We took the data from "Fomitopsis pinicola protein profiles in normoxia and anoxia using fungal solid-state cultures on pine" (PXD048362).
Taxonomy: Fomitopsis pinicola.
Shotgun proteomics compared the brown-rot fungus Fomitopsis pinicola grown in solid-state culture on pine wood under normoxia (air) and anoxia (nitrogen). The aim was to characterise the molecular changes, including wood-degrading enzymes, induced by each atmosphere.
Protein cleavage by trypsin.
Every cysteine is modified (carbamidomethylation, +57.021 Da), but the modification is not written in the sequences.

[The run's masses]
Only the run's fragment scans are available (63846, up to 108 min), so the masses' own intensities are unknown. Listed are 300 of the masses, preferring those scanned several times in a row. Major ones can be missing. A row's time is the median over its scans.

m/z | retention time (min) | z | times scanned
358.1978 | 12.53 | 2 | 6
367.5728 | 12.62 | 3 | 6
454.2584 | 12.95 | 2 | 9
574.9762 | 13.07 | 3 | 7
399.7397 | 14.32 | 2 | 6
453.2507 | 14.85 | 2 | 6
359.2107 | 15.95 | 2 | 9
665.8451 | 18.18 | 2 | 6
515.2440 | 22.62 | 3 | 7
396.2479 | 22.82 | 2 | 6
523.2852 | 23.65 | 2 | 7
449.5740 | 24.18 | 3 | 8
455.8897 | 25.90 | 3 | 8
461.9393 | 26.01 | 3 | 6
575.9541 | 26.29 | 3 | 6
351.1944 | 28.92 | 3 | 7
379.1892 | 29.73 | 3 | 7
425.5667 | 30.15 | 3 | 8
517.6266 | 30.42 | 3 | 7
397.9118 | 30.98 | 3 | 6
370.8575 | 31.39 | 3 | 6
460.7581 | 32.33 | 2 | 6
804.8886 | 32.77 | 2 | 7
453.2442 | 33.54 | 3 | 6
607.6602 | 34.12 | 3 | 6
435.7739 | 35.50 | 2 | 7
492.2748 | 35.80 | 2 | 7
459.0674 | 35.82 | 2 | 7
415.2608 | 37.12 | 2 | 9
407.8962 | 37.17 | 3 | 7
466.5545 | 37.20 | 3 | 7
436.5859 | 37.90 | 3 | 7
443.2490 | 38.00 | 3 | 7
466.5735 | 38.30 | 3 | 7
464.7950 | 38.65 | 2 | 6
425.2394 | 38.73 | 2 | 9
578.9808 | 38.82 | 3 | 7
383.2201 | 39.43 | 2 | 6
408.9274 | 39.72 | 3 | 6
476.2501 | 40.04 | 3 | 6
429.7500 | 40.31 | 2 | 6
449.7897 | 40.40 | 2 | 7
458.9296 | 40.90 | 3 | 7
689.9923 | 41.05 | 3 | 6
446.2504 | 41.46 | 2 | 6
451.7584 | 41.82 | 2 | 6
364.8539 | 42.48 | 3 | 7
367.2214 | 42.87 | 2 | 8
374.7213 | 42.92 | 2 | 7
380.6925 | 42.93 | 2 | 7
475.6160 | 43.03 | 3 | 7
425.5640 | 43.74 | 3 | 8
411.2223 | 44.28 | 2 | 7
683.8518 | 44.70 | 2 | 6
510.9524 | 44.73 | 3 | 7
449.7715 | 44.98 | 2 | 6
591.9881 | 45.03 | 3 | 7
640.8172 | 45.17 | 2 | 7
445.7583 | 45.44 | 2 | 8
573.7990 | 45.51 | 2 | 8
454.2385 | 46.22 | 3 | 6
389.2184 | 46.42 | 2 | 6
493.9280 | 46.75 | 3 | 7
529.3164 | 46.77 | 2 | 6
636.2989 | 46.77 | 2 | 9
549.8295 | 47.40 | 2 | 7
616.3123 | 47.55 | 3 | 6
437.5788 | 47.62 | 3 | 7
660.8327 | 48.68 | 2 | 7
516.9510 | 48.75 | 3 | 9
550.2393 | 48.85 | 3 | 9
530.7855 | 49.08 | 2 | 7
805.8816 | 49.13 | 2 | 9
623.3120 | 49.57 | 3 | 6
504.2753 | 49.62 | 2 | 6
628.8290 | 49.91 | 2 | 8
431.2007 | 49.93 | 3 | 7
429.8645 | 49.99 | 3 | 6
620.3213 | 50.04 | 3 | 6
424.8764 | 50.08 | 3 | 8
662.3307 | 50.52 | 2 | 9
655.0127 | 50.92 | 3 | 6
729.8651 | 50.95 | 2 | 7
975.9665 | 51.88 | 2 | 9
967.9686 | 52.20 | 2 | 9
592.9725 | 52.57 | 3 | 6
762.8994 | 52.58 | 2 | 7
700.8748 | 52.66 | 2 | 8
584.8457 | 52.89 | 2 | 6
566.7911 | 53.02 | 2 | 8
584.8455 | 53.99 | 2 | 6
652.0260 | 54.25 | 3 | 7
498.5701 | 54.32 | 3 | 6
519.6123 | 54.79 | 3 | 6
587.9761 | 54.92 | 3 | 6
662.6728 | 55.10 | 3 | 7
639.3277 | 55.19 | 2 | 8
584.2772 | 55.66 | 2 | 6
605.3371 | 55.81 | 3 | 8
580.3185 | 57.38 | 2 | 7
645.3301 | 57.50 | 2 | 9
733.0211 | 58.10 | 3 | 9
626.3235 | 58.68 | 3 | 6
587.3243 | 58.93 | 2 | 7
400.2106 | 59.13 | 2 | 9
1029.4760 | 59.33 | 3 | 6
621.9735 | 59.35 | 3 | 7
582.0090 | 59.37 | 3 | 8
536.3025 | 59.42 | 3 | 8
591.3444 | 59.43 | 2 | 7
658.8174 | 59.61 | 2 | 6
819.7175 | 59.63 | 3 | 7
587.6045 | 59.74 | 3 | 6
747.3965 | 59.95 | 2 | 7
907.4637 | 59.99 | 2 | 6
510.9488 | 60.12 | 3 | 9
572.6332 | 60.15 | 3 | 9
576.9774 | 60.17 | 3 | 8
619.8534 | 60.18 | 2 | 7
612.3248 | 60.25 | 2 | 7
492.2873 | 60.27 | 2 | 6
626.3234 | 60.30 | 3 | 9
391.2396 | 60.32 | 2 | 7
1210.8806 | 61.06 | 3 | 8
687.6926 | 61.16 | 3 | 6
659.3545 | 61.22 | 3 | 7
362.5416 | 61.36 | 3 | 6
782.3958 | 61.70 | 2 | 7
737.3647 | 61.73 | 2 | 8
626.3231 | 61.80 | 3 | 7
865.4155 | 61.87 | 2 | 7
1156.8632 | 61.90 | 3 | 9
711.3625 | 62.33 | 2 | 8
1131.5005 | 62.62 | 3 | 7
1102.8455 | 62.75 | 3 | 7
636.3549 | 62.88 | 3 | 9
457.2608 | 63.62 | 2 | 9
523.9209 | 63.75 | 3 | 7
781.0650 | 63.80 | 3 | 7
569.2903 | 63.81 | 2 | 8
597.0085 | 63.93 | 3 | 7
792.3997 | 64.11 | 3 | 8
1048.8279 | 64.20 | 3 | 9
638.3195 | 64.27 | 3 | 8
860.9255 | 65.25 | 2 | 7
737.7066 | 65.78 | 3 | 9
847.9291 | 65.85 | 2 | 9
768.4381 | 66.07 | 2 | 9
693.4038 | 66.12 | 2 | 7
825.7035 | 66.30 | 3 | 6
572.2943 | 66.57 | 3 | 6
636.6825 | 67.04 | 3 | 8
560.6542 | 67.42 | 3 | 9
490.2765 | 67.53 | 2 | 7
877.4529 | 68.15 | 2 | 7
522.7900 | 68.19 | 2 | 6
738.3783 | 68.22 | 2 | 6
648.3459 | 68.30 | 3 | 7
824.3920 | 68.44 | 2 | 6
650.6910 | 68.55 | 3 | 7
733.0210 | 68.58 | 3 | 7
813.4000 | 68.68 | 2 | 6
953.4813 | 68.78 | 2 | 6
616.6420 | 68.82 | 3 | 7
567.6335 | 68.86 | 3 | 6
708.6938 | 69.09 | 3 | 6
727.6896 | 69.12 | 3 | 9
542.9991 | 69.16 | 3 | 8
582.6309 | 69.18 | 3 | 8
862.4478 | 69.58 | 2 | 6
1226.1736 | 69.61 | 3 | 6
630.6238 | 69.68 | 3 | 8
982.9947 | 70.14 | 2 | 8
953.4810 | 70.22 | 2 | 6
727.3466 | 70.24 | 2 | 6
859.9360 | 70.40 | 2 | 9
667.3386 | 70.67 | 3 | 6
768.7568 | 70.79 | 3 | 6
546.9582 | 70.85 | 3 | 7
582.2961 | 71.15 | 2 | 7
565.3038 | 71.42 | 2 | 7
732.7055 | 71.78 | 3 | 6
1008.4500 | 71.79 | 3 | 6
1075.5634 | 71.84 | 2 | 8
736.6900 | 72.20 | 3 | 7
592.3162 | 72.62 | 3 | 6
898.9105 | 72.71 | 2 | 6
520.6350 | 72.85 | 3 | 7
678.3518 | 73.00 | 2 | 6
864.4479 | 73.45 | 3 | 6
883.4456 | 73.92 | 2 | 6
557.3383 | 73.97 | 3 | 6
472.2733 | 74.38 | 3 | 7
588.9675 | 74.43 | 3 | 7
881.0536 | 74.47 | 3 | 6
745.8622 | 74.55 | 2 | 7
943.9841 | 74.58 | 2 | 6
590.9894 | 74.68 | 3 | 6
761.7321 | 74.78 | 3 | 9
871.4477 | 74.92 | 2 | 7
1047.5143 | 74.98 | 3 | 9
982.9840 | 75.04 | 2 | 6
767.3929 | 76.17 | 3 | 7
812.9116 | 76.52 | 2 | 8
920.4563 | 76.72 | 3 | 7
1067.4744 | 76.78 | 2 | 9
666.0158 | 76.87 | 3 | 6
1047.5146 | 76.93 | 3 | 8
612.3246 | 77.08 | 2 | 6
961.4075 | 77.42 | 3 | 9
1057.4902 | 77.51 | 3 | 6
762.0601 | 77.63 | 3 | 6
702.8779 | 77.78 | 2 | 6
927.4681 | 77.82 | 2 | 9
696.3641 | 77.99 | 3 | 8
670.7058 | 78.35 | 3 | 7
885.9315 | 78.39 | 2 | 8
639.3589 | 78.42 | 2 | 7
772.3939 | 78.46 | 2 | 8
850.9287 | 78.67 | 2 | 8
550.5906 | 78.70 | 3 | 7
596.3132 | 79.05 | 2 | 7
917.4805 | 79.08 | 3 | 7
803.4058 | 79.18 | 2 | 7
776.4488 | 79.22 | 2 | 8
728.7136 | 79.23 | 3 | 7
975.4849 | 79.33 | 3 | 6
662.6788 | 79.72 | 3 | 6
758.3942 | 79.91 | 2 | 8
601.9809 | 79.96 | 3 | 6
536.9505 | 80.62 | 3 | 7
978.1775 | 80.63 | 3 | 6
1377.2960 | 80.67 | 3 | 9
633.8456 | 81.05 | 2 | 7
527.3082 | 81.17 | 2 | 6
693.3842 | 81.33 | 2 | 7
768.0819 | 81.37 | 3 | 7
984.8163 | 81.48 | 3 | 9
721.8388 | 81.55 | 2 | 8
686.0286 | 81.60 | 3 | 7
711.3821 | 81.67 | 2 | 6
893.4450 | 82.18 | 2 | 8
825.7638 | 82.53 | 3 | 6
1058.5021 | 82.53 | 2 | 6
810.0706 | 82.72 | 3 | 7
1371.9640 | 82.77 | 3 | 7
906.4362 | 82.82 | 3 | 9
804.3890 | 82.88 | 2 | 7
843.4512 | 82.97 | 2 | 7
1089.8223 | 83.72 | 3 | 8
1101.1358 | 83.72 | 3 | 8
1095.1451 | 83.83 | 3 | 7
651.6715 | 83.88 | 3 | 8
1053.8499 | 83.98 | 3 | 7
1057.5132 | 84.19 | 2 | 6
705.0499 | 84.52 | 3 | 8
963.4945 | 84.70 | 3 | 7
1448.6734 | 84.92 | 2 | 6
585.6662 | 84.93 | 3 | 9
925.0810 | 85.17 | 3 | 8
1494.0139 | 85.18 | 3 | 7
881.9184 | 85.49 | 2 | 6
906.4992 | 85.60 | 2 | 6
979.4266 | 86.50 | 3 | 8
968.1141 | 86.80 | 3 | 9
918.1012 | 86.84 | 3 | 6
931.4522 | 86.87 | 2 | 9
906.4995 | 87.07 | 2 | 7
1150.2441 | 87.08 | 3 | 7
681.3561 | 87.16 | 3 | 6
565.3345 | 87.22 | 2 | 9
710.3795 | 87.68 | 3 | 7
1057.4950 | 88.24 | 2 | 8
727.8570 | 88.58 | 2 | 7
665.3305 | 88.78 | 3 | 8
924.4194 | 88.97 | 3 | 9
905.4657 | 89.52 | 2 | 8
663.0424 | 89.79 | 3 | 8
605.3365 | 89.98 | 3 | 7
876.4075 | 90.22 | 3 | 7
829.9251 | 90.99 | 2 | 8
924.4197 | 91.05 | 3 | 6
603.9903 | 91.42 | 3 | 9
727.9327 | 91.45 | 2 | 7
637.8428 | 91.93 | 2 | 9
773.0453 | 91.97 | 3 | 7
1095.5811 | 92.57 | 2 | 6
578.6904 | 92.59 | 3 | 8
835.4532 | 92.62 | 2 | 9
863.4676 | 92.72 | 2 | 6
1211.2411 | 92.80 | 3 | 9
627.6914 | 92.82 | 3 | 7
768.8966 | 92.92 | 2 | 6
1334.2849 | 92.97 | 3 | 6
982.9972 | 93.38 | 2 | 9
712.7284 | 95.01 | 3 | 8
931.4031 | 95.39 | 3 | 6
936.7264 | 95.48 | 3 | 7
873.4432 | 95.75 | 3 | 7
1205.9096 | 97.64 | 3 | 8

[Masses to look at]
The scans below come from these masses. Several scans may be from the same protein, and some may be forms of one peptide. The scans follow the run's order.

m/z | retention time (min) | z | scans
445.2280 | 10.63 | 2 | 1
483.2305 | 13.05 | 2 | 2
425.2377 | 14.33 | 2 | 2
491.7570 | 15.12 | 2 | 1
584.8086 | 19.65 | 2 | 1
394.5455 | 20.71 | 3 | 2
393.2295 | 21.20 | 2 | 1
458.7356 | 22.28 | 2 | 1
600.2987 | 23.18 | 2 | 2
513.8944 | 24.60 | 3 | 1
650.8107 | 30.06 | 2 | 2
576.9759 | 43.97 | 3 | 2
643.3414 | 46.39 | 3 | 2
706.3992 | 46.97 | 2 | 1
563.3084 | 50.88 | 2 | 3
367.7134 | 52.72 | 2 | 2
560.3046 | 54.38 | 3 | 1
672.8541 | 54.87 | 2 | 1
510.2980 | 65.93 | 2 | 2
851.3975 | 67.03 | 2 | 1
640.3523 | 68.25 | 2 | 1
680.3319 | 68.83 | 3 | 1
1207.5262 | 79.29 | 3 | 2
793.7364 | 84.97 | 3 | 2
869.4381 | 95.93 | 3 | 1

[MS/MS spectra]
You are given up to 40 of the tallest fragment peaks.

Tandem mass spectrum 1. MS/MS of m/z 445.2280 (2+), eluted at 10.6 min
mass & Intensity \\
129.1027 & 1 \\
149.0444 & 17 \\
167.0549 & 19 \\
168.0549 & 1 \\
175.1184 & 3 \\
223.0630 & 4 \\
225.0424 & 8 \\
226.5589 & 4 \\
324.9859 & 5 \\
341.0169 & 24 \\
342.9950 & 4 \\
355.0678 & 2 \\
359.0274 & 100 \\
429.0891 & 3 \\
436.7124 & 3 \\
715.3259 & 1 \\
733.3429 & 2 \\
Sequence: RTEAQER, 0.90
Interpreted peaks:
175.1184: y1
436.7124: parent-NH3 2+
733.3429: y6
715.3259: b6

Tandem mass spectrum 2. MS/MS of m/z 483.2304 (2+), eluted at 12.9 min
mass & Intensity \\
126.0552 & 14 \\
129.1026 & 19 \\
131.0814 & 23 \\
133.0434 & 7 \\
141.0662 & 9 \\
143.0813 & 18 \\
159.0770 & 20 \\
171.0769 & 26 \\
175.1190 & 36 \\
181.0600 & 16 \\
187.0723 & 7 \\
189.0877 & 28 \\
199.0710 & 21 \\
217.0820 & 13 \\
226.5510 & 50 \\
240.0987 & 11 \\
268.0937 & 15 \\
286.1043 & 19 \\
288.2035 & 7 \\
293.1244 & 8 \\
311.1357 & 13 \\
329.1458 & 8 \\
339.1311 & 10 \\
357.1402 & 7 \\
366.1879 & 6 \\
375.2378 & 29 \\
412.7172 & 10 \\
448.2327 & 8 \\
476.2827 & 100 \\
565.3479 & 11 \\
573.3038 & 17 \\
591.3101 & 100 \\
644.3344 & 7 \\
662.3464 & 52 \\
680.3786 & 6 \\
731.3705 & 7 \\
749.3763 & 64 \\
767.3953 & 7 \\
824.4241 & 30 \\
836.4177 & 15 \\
Sequence: ESSADTSLR, 0.99
Interpreted peaks:
476.2827: y4
591.3101: y5
749.3763: y7
662.3464: y6
175.1190: y1
375.2378: y3
189.0877: a2
131.0814: int SA-CO
199.0710: b2-H2O
159.0770: int SA
286.1043: b3-H2O
573.3038: y5-H2O
836.4177: y8
217.0820: b2
141.0662: int SA-H2O
731.3705: y7-H2O
187.0723: int AD
644.3344: y6-H2O
288.2035: y2
357.1402: b4-H2O
366.1879: y7-H2O 2+

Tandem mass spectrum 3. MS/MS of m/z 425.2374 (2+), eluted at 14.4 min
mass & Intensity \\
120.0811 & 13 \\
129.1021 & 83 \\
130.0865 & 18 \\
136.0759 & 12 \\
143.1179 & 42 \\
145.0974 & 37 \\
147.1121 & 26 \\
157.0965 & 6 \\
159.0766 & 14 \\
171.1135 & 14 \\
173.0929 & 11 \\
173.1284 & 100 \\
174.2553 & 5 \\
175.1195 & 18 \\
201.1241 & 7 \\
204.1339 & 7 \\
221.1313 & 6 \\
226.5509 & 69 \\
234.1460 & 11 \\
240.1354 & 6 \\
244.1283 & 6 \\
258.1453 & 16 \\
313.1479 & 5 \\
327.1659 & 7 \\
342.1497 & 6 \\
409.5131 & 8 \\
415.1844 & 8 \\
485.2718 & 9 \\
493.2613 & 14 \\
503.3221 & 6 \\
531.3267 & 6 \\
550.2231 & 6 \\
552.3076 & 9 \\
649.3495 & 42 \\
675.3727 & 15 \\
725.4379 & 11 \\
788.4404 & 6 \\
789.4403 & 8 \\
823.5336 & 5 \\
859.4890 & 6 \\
Sequence: KDLSTASK, 0.70
Interpreted peaks:
129.1021: y1-H2O
147.1121: y1
130.0865: y1-NH3
493.2613: y5
234.1460: y2
244.1283: b2

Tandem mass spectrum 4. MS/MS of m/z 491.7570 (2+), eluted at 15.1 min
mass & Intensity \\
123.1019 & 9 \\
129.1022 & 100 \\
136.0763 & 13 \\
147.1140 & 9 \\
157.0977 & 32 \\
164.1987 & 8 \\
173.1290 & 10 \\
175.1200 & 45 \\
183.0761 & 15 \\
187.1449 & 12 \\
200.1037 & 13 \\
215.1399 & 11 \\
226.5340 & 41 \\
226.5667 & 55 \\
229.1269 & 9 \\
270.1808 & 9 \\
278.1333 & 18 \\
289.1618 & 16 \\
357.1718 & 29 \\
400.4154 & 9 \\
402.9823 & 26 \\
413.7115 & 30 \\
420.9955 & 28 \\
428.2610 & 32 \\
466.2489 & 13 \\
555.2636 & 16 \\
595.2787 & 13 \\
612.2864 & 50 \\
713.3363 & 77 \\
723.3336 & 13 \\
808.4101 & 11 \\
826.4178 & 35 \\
Sequence: GVLTGHENR, 0.99
Interpreted peaks:
129.1022: a2
713.3363: y6
612.2864: y5
175.1200: y1
826.4178: y7
157.0977: b2
413.7115: y7 2+
357.1718: y6 2+
278.1333: y4 2+
555.2636: y4
289.1618: y2
187.1449: int LT-CO
808.4101: b8
215.1399: int LT
270.1808: b3

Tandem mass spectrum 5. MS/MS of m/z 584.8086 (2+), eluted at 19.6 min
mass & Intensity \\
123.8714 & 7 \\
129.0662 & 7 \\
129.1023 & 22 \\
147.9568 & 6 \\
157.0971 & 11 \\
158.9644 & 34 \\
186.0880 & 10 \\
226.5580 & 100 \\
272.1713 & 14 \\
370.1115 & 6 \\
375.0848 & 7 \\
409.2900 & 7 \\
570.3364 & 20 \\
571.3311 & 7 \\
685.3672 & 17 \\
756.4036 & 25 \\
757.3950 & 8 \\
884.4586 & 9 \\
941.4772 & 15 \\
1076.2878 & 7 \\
Sequence: VGAGQADGIQPR, 0.99
Interpreted peaks:
756.4036: y7
129.1023: a2
570.3364: y5
685.3672: y6
941.4772: y9
272.1713: y2
157.0971: b2
186.0880: int GAG
884.4586: y8

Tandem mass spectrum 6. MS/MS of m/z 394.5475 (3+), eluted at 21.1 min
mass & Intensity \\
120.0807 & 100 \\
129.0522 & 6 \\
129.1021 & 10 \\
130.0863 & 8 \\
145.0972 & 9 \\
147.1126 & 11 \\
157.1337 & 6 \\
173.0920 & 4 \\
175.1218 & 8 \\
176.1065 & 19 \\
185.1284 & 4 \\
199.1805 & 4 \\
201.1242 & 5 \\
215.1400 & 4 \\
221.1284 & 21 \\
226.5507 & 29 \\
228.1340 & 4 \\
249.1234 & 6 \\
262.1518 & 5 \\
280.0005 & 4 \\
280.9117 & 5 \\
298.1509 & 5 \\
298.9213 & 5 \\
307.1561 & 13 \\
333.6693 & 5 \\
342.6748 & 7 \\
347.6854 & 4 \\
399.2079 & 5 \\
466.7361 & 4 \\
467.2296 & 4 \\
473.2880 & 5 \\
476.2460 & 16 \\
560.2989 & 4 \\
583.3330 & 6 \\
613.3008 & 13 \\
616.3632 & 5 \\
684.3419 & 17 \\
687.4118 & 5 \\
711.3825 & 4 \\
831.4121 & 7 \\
Sequence: LEEVQALHSR, 0.90
Interpreted peaks:
175.1218: y1
583.3330: y5
262.1518: y2
399.2079: y3
215.1400: a2
347.6854: y6-NH3 2+
711.3825: y6

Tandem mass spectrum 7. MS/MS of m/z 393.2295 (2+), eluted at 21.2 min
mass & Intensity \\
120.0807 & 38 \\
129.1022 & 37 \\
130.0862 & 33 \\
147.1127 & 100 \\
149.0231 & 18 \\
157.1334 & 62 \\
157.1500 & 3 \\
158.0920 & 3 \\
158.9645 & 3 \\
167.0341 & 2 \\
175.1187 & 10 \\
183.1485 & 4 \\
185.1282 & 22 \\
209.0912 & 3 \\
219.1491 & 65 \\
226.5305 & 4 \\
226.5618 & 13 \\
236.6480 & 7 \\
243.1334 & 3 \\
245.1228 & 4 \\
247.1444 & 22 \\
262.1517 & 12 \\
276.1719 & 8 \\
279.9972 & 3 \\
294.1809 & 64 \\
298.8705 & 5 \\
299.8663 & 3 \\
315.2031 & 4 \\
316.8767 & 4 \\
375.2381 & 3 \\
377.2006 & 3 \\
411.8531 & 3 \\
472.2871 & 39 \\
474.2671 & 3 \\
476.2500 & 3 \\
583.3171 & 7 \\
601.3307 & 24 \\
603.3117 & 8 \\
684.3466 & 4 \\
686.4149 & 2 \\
Sequence: AIEPISR, 0.98
Interpreted peaks:
157.1334: a2
472.2871: y4
601.3307: y5
185.1282: b2
262.1517: y2
175.1187: y1
583.3171: y5-H2O
236.6480: y4 2+
245.1228: y2-NH3
375.2381: y3
158.0920: y1-NH3

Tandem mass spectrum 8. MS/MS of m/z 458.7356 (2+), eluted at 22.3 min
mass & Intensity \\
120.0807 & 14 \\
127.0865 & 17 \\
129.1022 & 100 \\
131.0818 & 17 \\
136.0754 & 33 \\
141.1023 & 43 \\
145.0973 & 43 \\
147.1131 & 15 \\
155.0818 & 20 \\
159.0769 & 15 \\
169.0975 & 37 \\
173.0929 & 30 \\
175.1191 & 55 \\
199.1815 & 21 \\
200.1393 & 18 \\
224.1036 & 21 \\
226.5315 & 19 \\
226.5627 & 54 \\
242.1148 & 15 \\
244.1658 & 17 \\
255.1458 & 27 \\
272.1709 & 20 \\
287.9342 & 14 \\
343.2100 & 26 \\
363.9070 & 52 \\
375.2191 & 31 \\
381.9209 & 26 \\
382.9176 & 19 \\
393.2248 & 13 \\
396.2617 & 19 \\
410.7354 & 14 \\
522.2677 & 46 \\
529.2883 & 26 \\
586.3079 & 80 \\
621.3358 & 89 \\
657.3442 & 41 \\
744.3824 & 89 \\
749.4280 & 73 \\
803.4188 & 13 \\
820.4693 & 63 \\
Sequence: ATSAGWAPR, 0.99
Interpreted peaks:
744.3824: y7
586.3079: y5
175.1191: y1
145.0973: a2
657.3442: y6
173.0929: b2
255.1458: y2-NH3
529.2883: y4
343.2100: y3
272.1709: y2
155.0818: b2-H2O
242.1148: b3-H2O

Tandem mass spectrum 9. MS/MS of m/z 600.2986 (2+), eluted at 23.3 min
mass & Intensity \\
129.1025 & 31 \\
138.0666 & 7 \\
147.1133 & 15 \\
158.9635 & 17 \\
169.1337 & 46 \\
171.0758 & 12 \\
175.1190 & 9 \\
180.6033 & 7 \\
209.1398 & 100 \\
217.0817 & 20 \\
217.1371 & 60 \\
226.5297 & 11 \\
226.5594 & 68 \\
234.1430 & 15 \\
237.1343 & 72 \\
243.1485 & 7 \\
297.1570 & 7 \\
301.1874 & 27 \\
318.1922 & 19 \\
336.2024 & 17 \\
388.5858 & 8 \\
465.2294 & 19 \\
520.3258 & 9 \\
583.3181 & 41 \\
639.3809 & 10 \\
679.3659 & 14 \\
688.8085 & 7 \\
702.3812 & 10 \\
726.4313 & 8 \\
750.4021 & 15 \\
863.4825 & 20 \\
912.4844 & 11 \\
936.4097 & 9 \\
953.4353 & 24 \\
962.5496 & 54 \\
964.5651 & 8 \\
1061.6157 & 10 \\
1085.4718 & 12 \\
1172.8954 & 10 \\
Sequence: no peptide assigned
Part of the spectrum fits: HVVLATIGSSSK [z=2] - y1 147.1133, y2 234.1430, b2 237.1343, b3 336.2024, y5 465.2294, b5 520.3258, y7 679.3659, y8 750.4021, y9 863.4825, y10 962.5496, y11 1061.6157

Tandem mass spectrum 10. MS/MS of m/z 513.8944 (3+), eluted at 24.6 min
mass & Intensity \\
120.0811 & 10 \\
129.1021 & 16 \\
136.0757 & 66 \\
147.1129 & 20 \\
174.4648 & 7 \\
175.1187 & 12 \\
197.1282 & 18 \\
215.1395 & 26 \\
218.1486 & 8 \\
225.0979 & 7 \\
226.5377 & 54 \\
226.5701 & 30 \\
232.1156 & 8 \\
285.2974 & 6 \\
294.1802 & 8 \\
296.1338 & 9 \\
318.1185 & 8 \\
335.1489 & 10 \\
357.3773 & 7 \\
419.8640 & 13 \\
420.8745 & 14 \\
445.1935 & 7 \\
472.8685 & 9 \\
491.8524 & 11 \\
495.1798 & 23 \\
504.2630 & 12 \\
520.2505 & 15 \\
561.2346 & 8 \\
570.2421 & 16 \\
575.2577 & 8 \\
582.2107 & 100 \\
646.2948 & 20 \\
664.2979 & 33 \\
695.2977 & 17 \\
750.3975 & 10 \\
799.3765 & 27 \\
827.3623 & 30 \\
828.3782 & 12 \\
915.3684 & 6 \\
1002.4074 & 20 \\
Sequence: ELSAHSGYLSCCR, 0.99
Interpreted peaks:
582.2107: y4
136.0757: immonium Y
664.2979: b7-H2O
827.3623: b8-H2O
215.1395: a2
495.1798: y3
1002.4074: y8
695.2977: y5
570.2421: y9 2+
520.2505: b5-H2O
175.1187: y1
335.1489: y2
296.1338: int SAH
561.2346: y9-H2O 2+
318.1185: y2-NH3
225.0979: int HS
915.3684: y7

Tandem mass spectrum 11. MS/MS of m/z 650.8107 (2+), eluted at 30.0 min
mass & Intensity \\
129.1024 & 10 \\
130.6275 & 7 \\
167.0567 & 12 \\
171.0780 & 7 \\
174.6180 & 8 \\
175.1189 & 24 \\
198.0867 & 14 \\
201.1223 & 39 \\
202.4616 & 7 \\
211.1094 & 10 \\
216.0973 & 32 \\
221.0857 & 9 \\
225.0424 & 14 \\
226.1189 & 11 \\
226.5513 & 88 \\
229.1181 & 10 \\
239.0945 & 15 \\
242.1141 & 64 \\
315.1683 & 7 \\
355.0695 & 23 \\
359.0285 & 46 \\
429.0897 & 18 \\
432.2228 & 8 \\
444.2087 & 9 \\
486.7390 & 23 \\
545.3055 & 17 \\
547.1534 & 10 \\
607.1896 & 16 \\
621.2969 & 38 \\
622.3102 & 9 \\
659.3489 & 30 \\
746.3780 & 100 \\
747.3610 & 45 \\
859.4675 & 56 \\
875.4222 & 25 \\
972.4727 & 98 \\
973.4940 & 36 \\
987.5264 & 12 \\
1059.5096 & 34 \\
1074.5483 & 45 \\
Sequence: (+42.01)-AQSPQSDIQER, 0.99
Interpreted peaks:
972.4727: y8
242.1141: b2
747.3610: y6
1059.5096: y9
875.4222: y7
175.1189: y1
486.7390: y8 2+
545.3055: y4
444.2087: int QSDI
432.2228: y3

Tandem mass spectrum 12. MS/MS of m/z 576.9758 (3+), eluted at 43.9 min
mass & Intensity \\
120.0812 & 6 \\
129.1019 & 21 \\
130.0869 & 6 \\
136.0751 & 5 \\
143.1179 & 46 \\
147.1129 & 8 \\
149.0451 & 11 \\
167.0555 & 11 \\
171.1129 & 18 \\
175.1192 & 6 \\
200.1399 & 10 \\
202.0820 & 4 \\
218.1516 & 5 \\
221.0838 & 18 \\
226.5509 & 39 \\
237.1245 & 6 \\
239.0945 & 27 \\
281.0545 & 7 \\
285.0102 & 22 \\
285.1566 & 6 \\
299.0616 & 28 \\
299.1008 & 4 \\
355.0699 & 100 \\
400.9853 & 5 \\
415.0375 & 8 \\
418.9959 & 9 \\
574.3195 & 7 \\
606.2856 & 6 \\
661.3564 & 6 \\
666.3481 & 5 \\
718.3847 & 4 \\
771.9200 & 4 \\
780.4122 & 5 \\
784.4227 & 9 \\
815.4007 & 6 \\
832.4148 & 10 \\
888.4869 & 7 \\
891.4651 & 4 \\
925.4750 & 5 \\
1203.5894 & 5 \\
Sequence: AVNIKEELGNSGADLAK, 0.99
Interpreted peaks:
143.1179: a2
129.1019: y1-H2O
171.1129: b2
832.4148: y9
200.1399: y2-H2O
784.4227: b7
147.1129: y1
574.3195: y6
815.4007: y9-NH3
285.1566: b3
130.0869: y1-NH3
661.3564: y7
1203.5894: y12
218.1516: y2
666.3481: y13 2+

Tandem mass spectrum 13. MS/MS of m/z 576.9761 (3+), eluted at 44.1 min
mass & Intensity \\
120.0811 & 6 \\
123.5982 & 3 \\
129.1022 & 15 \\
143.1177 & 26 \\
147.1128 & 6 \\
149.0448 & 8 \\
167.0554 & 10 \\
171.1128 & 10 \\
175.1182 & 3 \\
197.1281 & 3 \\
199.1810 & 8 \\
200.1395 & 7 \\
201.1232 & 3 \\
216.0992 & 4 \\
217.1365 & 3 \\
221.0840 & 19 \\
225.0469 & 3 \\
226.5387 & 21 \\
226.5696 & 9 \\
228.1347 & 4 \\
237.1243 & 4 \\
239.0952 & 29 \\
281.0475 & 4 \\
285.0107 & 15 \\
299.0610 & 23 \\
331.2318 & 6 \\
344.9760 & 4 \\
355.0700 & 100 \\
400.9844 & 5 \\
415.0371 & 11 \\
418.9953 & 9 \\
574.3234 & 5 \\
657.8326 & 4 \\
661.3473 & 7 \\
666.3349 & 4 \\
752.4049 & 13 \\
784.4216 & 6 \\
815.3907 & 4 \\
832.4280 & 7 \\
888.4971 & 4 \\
The same precursor as scan 12 and at about the same time. Shared peaks include scan 12's b2, b7, y1, y6, y7, y9 and y13 2+.
Sequence: AVNIKEELGNSGADLAK, 0.99
Interpreted peaks:
143.1177: a2
129.1022: y1-H2O
171.1128: b2
200.1395: y2-H2O
661.3473: y7
832.4280: y9
784.4216: b7
331.2318: y3
147.1128: y1
574.3234: y6
666.3349: y13 2+
657.8326: y13-NH3 2+
815.3907: y9-NH3
216.0992: int SGA
201.1232: y2-NH3

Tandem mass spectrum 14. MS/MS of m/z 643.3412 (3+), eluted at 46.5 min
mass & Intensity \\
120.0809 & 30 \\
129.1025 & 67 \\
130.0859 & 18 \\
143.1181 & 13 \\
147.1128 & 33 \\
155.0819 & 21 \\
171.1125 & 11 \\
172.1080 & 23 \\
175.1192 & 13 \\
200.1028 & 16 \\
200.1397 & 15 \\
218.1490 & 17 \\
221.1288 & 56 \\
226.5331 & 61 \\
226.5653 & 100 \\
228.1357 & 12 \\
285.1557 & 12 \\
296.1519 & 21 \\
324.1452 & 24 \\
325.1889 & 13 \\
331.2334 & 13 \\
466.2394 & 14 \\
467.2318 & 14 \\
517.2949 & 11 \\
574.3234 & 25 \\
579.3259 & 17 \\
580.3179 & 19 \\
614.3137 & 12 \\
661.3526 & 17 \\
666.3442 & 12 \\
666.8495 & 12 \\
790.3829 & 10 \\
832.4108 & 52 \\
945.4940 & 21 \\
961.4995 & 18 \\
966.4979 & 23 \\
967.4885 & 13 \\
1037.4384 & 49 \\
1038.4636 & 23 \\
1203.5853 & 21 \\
Relative to scan 13, this peptide measures about 199.10 Da heavier. The peaks in common include scan 13's y1, y3, y6, y7, y9 and y13 2+.
Sequence: QAAVNIKEELGNSGADLAK, 0.99
Interpreted peaks:
129.1025: y1-H2O
832.4108: y9
147.1128: y1
574.3234: y6
172.1080: a2
966.4979: b9-NH3
945.4940: y10
1203.5853: y12
580.3179: b6-NH3
130.0859: y1-NH3
661.3526: y7
579.3259: b6-H2O
218.1490: y2
200.1028: b2
200.1397: y2-H2O
467.2318: b5-NH3
466.2394: b5-H2O
331.2334: y3
666.8495: y13 2+ iso1
666.3442: y13 2+
285.1557: int AVN
517.2949: y5
790.3829: b16-H2O 2+

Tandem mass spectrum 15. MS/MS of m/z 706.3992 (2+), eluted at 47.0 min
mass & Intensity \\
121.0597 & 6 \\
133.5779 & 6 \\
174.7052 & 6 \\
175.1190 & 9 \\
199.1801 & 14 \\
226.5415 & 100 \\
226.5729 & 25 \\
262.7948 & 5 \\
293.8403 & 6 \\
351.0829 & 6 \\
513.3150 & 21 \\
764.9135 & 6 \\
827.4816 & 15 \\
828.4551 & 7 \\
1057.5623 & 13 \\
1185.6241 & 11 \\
Sequence: LLQTESNLPIQR, 0.90
Interpreted peaks:
513.3150: y4
827.4816: y7
199.1801: a2
1057.5623: y9
1185.6241: y10
175.1190: y1

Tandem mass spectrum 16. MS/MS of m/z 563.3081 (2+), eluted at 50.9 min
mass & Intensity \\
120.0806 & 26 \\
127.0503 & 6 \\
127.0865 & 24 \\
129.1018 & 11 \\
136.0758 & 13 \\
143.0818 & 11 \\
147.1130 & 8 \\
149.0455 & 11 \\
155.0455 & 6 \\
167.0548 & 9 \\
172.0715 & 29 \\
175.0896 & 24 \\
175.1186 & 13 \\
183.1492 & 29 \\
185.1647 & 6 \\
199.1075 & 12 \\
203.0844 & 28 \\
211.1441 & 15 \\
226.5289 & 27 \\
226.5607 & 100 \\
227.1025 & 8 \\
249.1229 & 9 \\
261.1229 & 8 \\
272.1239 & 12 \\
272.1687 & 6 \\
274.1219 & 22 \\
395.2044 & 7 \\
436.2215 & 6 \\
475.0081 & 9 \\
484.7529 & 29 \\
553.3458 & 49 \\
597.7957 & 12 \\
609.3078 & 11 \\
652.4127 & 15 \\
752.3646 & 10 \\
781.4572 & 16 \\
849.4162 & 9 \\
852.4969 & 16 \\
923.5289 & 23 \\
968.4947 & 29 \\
Sequence: AMAAEVPALPR, 0.99
Interpreted peaks:
553.3458: y5
203.0844: b2
175.0896: a2
923.5289: y9
274.1219: b3
781.4572: y7
852.4969: y8
652.4127: y6
175.1186: y1
272.1239: int AAE
272.1687: y2

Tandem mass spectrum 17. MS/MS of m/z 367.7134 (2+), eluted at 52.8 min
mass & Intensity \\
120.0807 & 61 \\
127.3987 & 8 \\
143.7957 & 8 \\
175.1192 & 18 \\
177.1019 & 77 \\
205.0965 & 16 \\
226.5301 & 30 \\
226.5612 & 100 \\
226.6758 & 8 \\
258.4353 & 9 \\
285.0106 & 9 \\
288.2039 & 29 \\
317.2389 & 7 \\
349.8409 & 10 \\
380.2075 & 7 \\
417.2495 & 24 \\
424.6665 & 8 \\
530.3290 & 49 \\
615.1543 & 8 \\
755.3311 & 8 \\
Sequence: unknown

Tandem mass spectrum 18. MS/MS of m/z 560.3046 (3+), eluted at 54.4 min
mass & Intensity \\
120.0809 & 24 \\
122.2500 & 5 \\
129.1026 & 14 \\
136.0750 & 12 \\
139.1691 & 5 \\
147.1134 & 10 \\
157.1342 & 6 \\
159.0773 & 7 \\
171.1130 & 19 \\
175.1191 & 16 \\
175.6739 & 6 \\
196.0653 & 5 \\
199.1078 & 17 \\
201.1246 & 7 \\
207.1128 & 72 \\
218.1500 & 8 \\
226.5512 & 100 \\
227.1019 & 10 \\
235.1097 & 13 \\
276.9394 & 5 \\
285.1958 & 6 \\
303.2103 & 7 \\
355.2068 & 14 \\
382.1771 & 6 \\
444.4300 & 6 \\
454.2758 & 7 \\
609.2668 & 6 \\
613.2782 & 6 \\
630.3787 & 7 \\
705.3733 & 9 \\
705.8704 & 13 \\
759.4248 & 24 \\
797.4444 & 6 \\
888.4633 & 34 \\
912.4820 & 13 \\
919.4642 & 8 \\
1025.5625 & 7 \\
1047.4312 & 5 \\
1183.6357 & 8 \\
Sequence: LGVPEGTLDTEIVHAK, 0.99
Interpreted peaks:
171.1130: b2
355.2068: y3
129.1026: y1-H2O
705.8704: y13 2+ iso1
912.4820: y8
147.1134: y1
705.3733: y13 2+
1183.6357: y11
218.1500: y2
201.1246: y2-NH3
454.2758: y4
1025.5625: y9
797.4444: y7

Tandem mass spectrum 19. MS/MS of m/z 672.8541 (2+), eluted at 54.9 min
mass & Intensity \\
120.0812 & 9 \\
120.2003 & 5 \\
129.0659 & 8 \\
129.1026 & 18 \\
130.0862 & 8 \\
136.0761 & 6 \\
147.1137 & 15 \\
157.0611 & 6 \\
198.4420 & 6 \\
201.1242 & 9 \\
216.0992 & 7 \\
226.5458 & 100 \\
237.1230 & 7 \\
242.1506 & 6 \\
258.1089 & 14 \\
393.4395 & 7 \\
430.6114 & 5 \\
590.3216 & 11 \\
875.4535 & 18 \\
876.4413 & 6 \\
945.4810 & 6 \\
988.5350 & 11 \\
Sequence: AGEVLSEVNDAIK, 0.90
Interpreted peaks:
875.4535: y8
129.1026: y1-H2O
147.1137: y1
258.1089: b3
988.5350: y9
130.0862: y1-NH3
129.0659: b2

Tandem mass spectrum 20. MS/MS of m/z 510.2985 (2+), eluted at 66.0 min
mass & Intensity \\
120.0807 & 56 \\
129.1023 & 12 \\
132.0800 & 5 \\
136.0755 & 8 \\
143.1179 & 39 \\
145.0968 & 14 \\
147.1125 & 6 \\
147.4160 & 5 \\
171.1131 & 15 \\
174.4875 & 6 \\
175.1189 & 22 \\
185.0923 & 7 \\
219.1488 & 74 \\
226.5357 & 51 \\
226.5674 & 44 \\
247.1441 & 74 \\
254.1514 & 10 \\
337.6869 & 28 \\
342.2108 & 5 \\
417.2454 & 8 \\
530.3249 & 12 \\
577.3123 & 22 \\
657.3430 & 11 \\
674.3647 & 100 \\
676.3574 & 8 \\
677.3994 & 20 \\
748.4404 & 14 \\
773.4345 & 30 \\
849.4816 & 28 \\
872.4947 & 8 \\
Sequence: GITAFIIER, 0.99
Interpreted peaks:
120.0807: immonium F
143.1179: a2
849.4816: y7
175.1189: y1
677.3994: y5
171.1131: b2
748.4404: y6
530.3249: y4
254.1514: b3-H2O
417.2454: y3

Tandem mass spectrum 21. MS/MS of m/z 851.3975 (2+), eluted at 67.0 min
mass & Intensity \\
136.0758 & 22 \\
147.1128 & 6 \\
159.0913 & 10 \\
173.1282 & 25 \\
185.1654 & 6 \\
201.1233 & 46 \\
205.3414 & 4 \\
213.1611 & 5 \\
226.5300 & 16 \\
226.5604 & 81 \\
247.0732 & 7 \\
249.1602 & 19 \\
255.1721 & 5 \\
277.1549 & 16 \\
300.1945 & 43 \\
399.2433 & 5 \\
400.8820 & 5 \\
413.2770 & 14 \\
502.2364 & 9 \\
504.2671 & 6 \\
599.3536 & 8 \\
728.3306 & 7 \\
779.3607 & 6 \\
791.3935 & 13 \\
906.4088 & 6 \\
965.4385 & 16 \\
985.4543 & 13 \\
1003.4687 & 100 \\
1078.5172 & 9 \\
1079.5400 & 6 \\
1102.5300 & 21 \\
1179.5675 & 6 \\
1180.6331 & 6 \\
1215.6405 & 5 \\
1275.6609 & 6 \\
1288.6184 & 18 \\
Sequence: YLMDTLGSSTEDLEK, 0.90
Interpreted peaks:
136.0758: immonium Y
249.1602: a2
965.4385: y9
277.1549: b2
1078.5172: y10
504.2671: y4
1179.5675: y11
147.1128: y1
Probably mixed in: TVVIWVPDSGNGTVEK [z=2] - b2 201.1233, b4 413.2770, b5 599.3536, y9 906.4088, y10 1003.4687, y11 1102.5300, y12 1288.6184

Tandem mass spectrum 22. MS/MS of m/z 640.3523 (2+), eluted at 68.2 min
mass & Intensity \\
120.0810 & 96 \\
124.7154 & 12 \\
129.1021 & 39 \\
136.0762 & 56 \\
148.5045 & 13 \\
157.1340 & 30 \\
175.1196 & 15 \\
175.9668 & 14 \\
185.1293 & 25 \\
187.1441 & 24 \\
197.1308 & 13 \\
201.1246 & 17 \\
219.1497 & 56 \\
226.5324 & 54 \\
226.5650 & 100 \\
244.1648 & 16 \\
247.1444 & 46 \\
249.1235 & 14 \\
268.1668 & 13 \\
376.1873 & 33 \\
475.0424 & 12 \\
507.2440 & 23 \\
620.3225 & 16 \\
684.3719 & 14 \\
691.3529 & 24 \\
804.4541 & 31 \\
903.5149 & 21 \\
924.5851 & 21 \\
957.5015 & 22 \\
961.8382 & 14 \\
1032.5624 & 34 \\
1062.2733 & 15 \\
Sequence: VFEVLAISSADK selected as M+1, 0.99
Interpreted peaks:
120.0810: immonium F
219.1497: a2
247.1444: b2
129.1021: y1-H2O
1032.5624: y10
376.1873: b3
804.4541: y8
157.1340: int LA-CO
185.1293: int LA
691.3529: y7
507.2440: y5
903.5149: y9
201.1246: int IS
620.3225: y6

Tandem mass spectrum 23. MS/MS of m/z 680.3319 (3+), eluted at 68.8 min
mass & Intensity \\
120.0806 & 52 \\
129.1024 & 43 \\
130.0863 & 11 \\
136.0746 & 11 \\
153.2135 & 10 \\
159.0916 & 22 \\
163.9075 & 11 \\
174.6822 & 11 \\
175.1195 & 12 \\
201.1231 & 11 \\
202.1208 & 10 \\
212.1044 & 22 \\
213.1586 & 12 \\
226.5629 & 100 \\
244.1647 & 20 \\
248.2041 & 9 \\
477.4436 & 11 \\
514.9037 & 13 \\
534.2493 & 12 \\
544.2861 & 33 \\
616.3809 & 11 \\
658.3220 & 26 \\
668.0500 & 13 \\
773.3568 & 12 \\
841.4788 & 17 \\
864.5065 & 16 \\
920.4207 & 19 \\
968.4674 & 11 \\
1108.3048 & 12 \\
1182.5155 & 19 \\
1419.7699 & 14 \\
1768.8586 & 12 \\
Sequence: QTTLGEVKDFFDNPNASR, 0.90
Interpreted peaks:
120.0806: immonium F
544.2861: y5
658.3220: y6
212.1044: b2-H2O
1182.5155: y10
920.4207: y8
175.1195: y1
773.3568: y7
534.2493: y9 2+
202.1208: a2

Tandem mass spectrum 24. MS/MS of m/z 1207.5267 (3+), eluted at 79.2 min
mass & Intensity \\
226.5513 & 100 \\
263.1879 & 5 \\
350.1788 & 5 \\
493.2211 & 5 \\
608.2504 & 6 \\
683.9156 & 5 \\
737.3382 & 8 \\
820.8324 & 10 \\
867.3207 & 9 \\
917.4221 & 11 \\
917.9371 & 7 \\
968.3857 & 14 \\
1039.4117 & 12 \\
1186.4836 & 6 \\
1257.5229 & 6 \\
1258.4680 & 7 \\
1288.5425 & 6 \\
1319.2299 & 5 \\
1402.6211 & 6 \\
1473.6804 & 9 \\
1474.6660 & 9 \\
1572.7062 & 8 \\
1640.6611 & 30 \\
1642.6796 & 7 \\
Sequence: ATQTFTGHESDINAVNFFPNGDAFATGSDDASCR, 0.90
Interpreted peaks:
1640.6611: y16
968.3857: y9
1039.4117: y10
917.4221: b17 2+
820.8324: y16 2+
867.3207: y8
1473.6804: b14
1572.7062: b15
737.3382: b14 2+
1186.4836: y11
1257.5229: y12
608.2504: y5
1402.6211: b13
493.2211: y4

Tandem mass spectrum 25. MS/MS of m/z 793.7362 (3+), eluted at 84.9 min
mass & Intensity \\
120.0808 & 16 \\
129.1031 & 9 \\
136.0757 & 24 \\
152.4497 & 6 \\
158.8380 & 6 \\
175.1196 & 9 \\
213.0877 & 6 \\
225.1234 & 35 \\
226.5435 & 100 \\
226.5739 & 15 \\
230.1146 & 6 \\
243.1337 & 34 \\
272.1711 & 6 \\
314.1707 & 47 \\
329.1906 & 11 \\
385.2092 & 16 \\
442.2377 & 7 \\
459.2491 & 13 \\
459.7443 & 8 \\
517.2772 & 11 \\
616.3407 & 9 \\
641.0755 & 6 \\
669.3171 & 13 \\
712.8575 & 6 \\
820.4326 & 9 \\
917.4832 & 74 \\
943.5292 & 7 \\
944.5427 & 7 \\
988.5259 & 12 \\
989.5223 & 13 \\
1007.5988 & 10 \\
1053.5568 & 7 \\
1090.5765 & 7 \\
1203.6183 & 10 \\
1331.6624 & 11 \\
Sequence: (+42.01)-SLAAGSSAVYVQNTAPGFVSTPGR, 0.99
Interpreted peaks:
917.4832: y9
314.1707: b3
225.1234: b2-H2O
243.1337: b2
136.0757: immonium Y
120.0808: immonium F
385.2092: b4
459.2491: y9 2+
669.3171: b8-H2O
989.5223: y10 iso1
988.5259: y10
517.2772: y5
1331.6624: y13
329.1906: y3
1203.6183: y12
616.3407: y6
820.4326: y8
175.1196: y1
442.2377: b5

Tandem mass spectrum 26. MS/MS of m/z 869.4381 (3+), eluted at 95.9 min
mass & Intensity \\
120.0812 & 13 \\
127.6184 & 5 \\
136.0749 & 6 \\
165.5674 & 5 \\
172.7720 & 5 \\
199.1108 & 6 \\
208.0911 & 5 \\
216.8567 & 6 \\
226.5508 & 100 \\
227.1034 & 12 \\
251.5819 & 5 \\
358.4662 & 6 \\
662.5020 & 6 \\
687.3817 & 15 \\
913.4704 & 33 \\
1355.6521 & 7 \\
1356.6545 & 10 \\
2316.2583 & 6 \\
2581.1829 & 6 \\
Sequence: SAISSLLSPTFFPESEPEPSAVSAR, 0.60
Interpreted peaks:
913.4704: y9
687.3817: y7
120.0812: immonium F
1356.6545: y13 iso1
1355.6521: y13

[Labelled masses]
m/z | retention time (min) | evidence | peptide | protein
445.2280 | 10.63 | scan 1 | RTEAQER | Eukaryotic translation initiation factor 3 subunit F (S8F2J7)
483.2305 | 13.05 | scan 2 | ESSADTSLR | G-protein beta subunit (A0A165T4Z8)
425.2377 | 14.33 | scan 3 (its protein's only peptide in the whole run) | KDLSTASK (uncertain) | Metallo-hydrolase/oxidoreductase (A0A165SJ10), if the peptide is right (rests on one peptide)
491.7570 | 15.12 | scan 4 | GVLTGHENR | G-protein beta subunit (A0A165T4Z8)
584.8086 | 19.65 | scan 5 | VGAGQADGIQPR | FAD-binding domain-containing protein (S8FXH8)
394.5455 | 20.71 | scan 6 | LEEVQALHSR | Zn(2)-C6 fungal-type domain-containing protein (S8E4X6)
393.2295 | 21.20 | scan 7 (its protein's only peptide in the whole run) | AIEPISR | Cytochrome P450 (A0A165MIN7) (rests on one peptide)
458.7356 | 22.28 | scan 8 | ATSAGWAPR | Mnn4-regulates the mannosylphosphorylation (S8DLD5)
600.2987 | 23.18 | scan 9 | no label | -
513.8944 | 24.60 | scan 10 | ELSAHSGYLSCCR | G-protein beta subunit (A0A165T4Z8)
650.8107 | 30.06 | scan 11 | (+42.01)-AQSPQSDIQER | G-protein beta subunit (A0A165T4Z8)
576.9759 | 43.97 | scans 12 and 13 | AVNIKEELGNSGADLAK | Mnn4-regulates the mannosylphosphorylation (S8DLD5)
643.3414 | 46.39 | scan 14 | QAAVNIKEELGNSGADLAK | Mnn4-regulates the mannosylphosphorylation (S8DLD5)
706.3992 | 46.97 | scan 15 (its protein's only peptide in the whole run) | LLQTESNLPIQR | Ribosome maturation protein SDO1 (S8DQF2) (rests on one peptide)
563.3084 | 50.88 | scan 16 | AMAAEVPALPR | G-protein beta subunit (A0A165T4Z8)
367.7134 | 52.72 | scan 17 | no label | -
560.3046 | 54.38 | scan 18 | LGVPEGTLDTEIVHAK | FAD-binding domain-containing protein (S8FXH8)
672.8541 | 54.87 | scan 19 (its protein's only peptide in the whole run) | AGEVLSEVNDAIK | Nucleoporin protein Ndc1-Nup (S8F5Z5) (rests on one peptide)
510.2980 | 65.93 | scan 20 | GITAFIIER | Acyl-CoA dehydrogenase NM domain-like protein (S8E1H6)
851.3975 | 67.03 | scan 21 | YLMDTLGSSTEDLEK | Eukaryotic translation initiation factor 3 subunit F (S8F2J7)
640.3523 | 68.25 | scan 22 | VFEVLAISSADK selected as M+1 | FAD-binding domain-containing protein (S8FXH8)
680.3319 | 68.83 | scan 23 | QTTLGEVKDFFDNPNASR | Zn(2)-C6 fungal-type domain-containing protein (S8E4X6)
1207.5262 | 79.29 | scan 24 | ATQTFTGHESDINAVNFFPNGDAFATGSDDASCR | G-protein beta subunit (A0A165T4Z8)
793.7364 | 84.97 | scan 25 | (+42.01)-SLAAGSSAVYVQNTAPGFVSTPGR | Eukaryotic translation initiation factor 3 subunit F (S8F2J7)
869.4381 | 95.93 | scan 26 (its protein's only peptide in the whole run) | SAISSLLSPTFFPESEPEPSAVSAR (uncertain) | Sugar phosphate phosphatase (S8DS56), if the peptide is right (rests on one peptide)

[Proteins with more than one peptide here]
- Scans 1, 21 and 25: 3 peptides of Eukaryotic translation initiation factor 3 subunit F (FOMPIDRAFT_1151491, S8F2J7, Fomitopsis schrenkii). These scans cover residues 2-25, 47-53 and 250-264 of its 300 residues.
- Scans 2, 4, 10, 11, 16 and 24: 6 peptides of G-protein beta subunit (DAEQUDRAFT_685327, A0A165T4Z8, Daedalea quercina). These scans cover residues 2-12, 32-51, 148-160, 228-261 and 316-324 of its 350 residues.
- Scans 5, 18 and 22: 3 peptides of FAD-binding domain-containing protein (FOMPIDRAFT_1117269, S8FXH8, Fomitopsis schrenkii). These scans cover residues 46-57, 164-179 and 512-523 of its 602 residues.
- Scans 6 and 23: 2 peptides of Zn(2)-C6 fungal-type domain-containing protein (FOMPIDRAFT_1031471, S8E4X6, Fomitopsis schrenkii). These scans cover residues 476-485 and 519-536 of its 678 residues.
- Scans 8, 12, 13 and 14: 3 peptides of Mnn4-regulates the mannosylphosphorylation (FOMPIDRAFT_131244, S8DLD5, Fomitopsis schrenkii). These scans cover residues 56-74 and 233-241 of its 341 residues.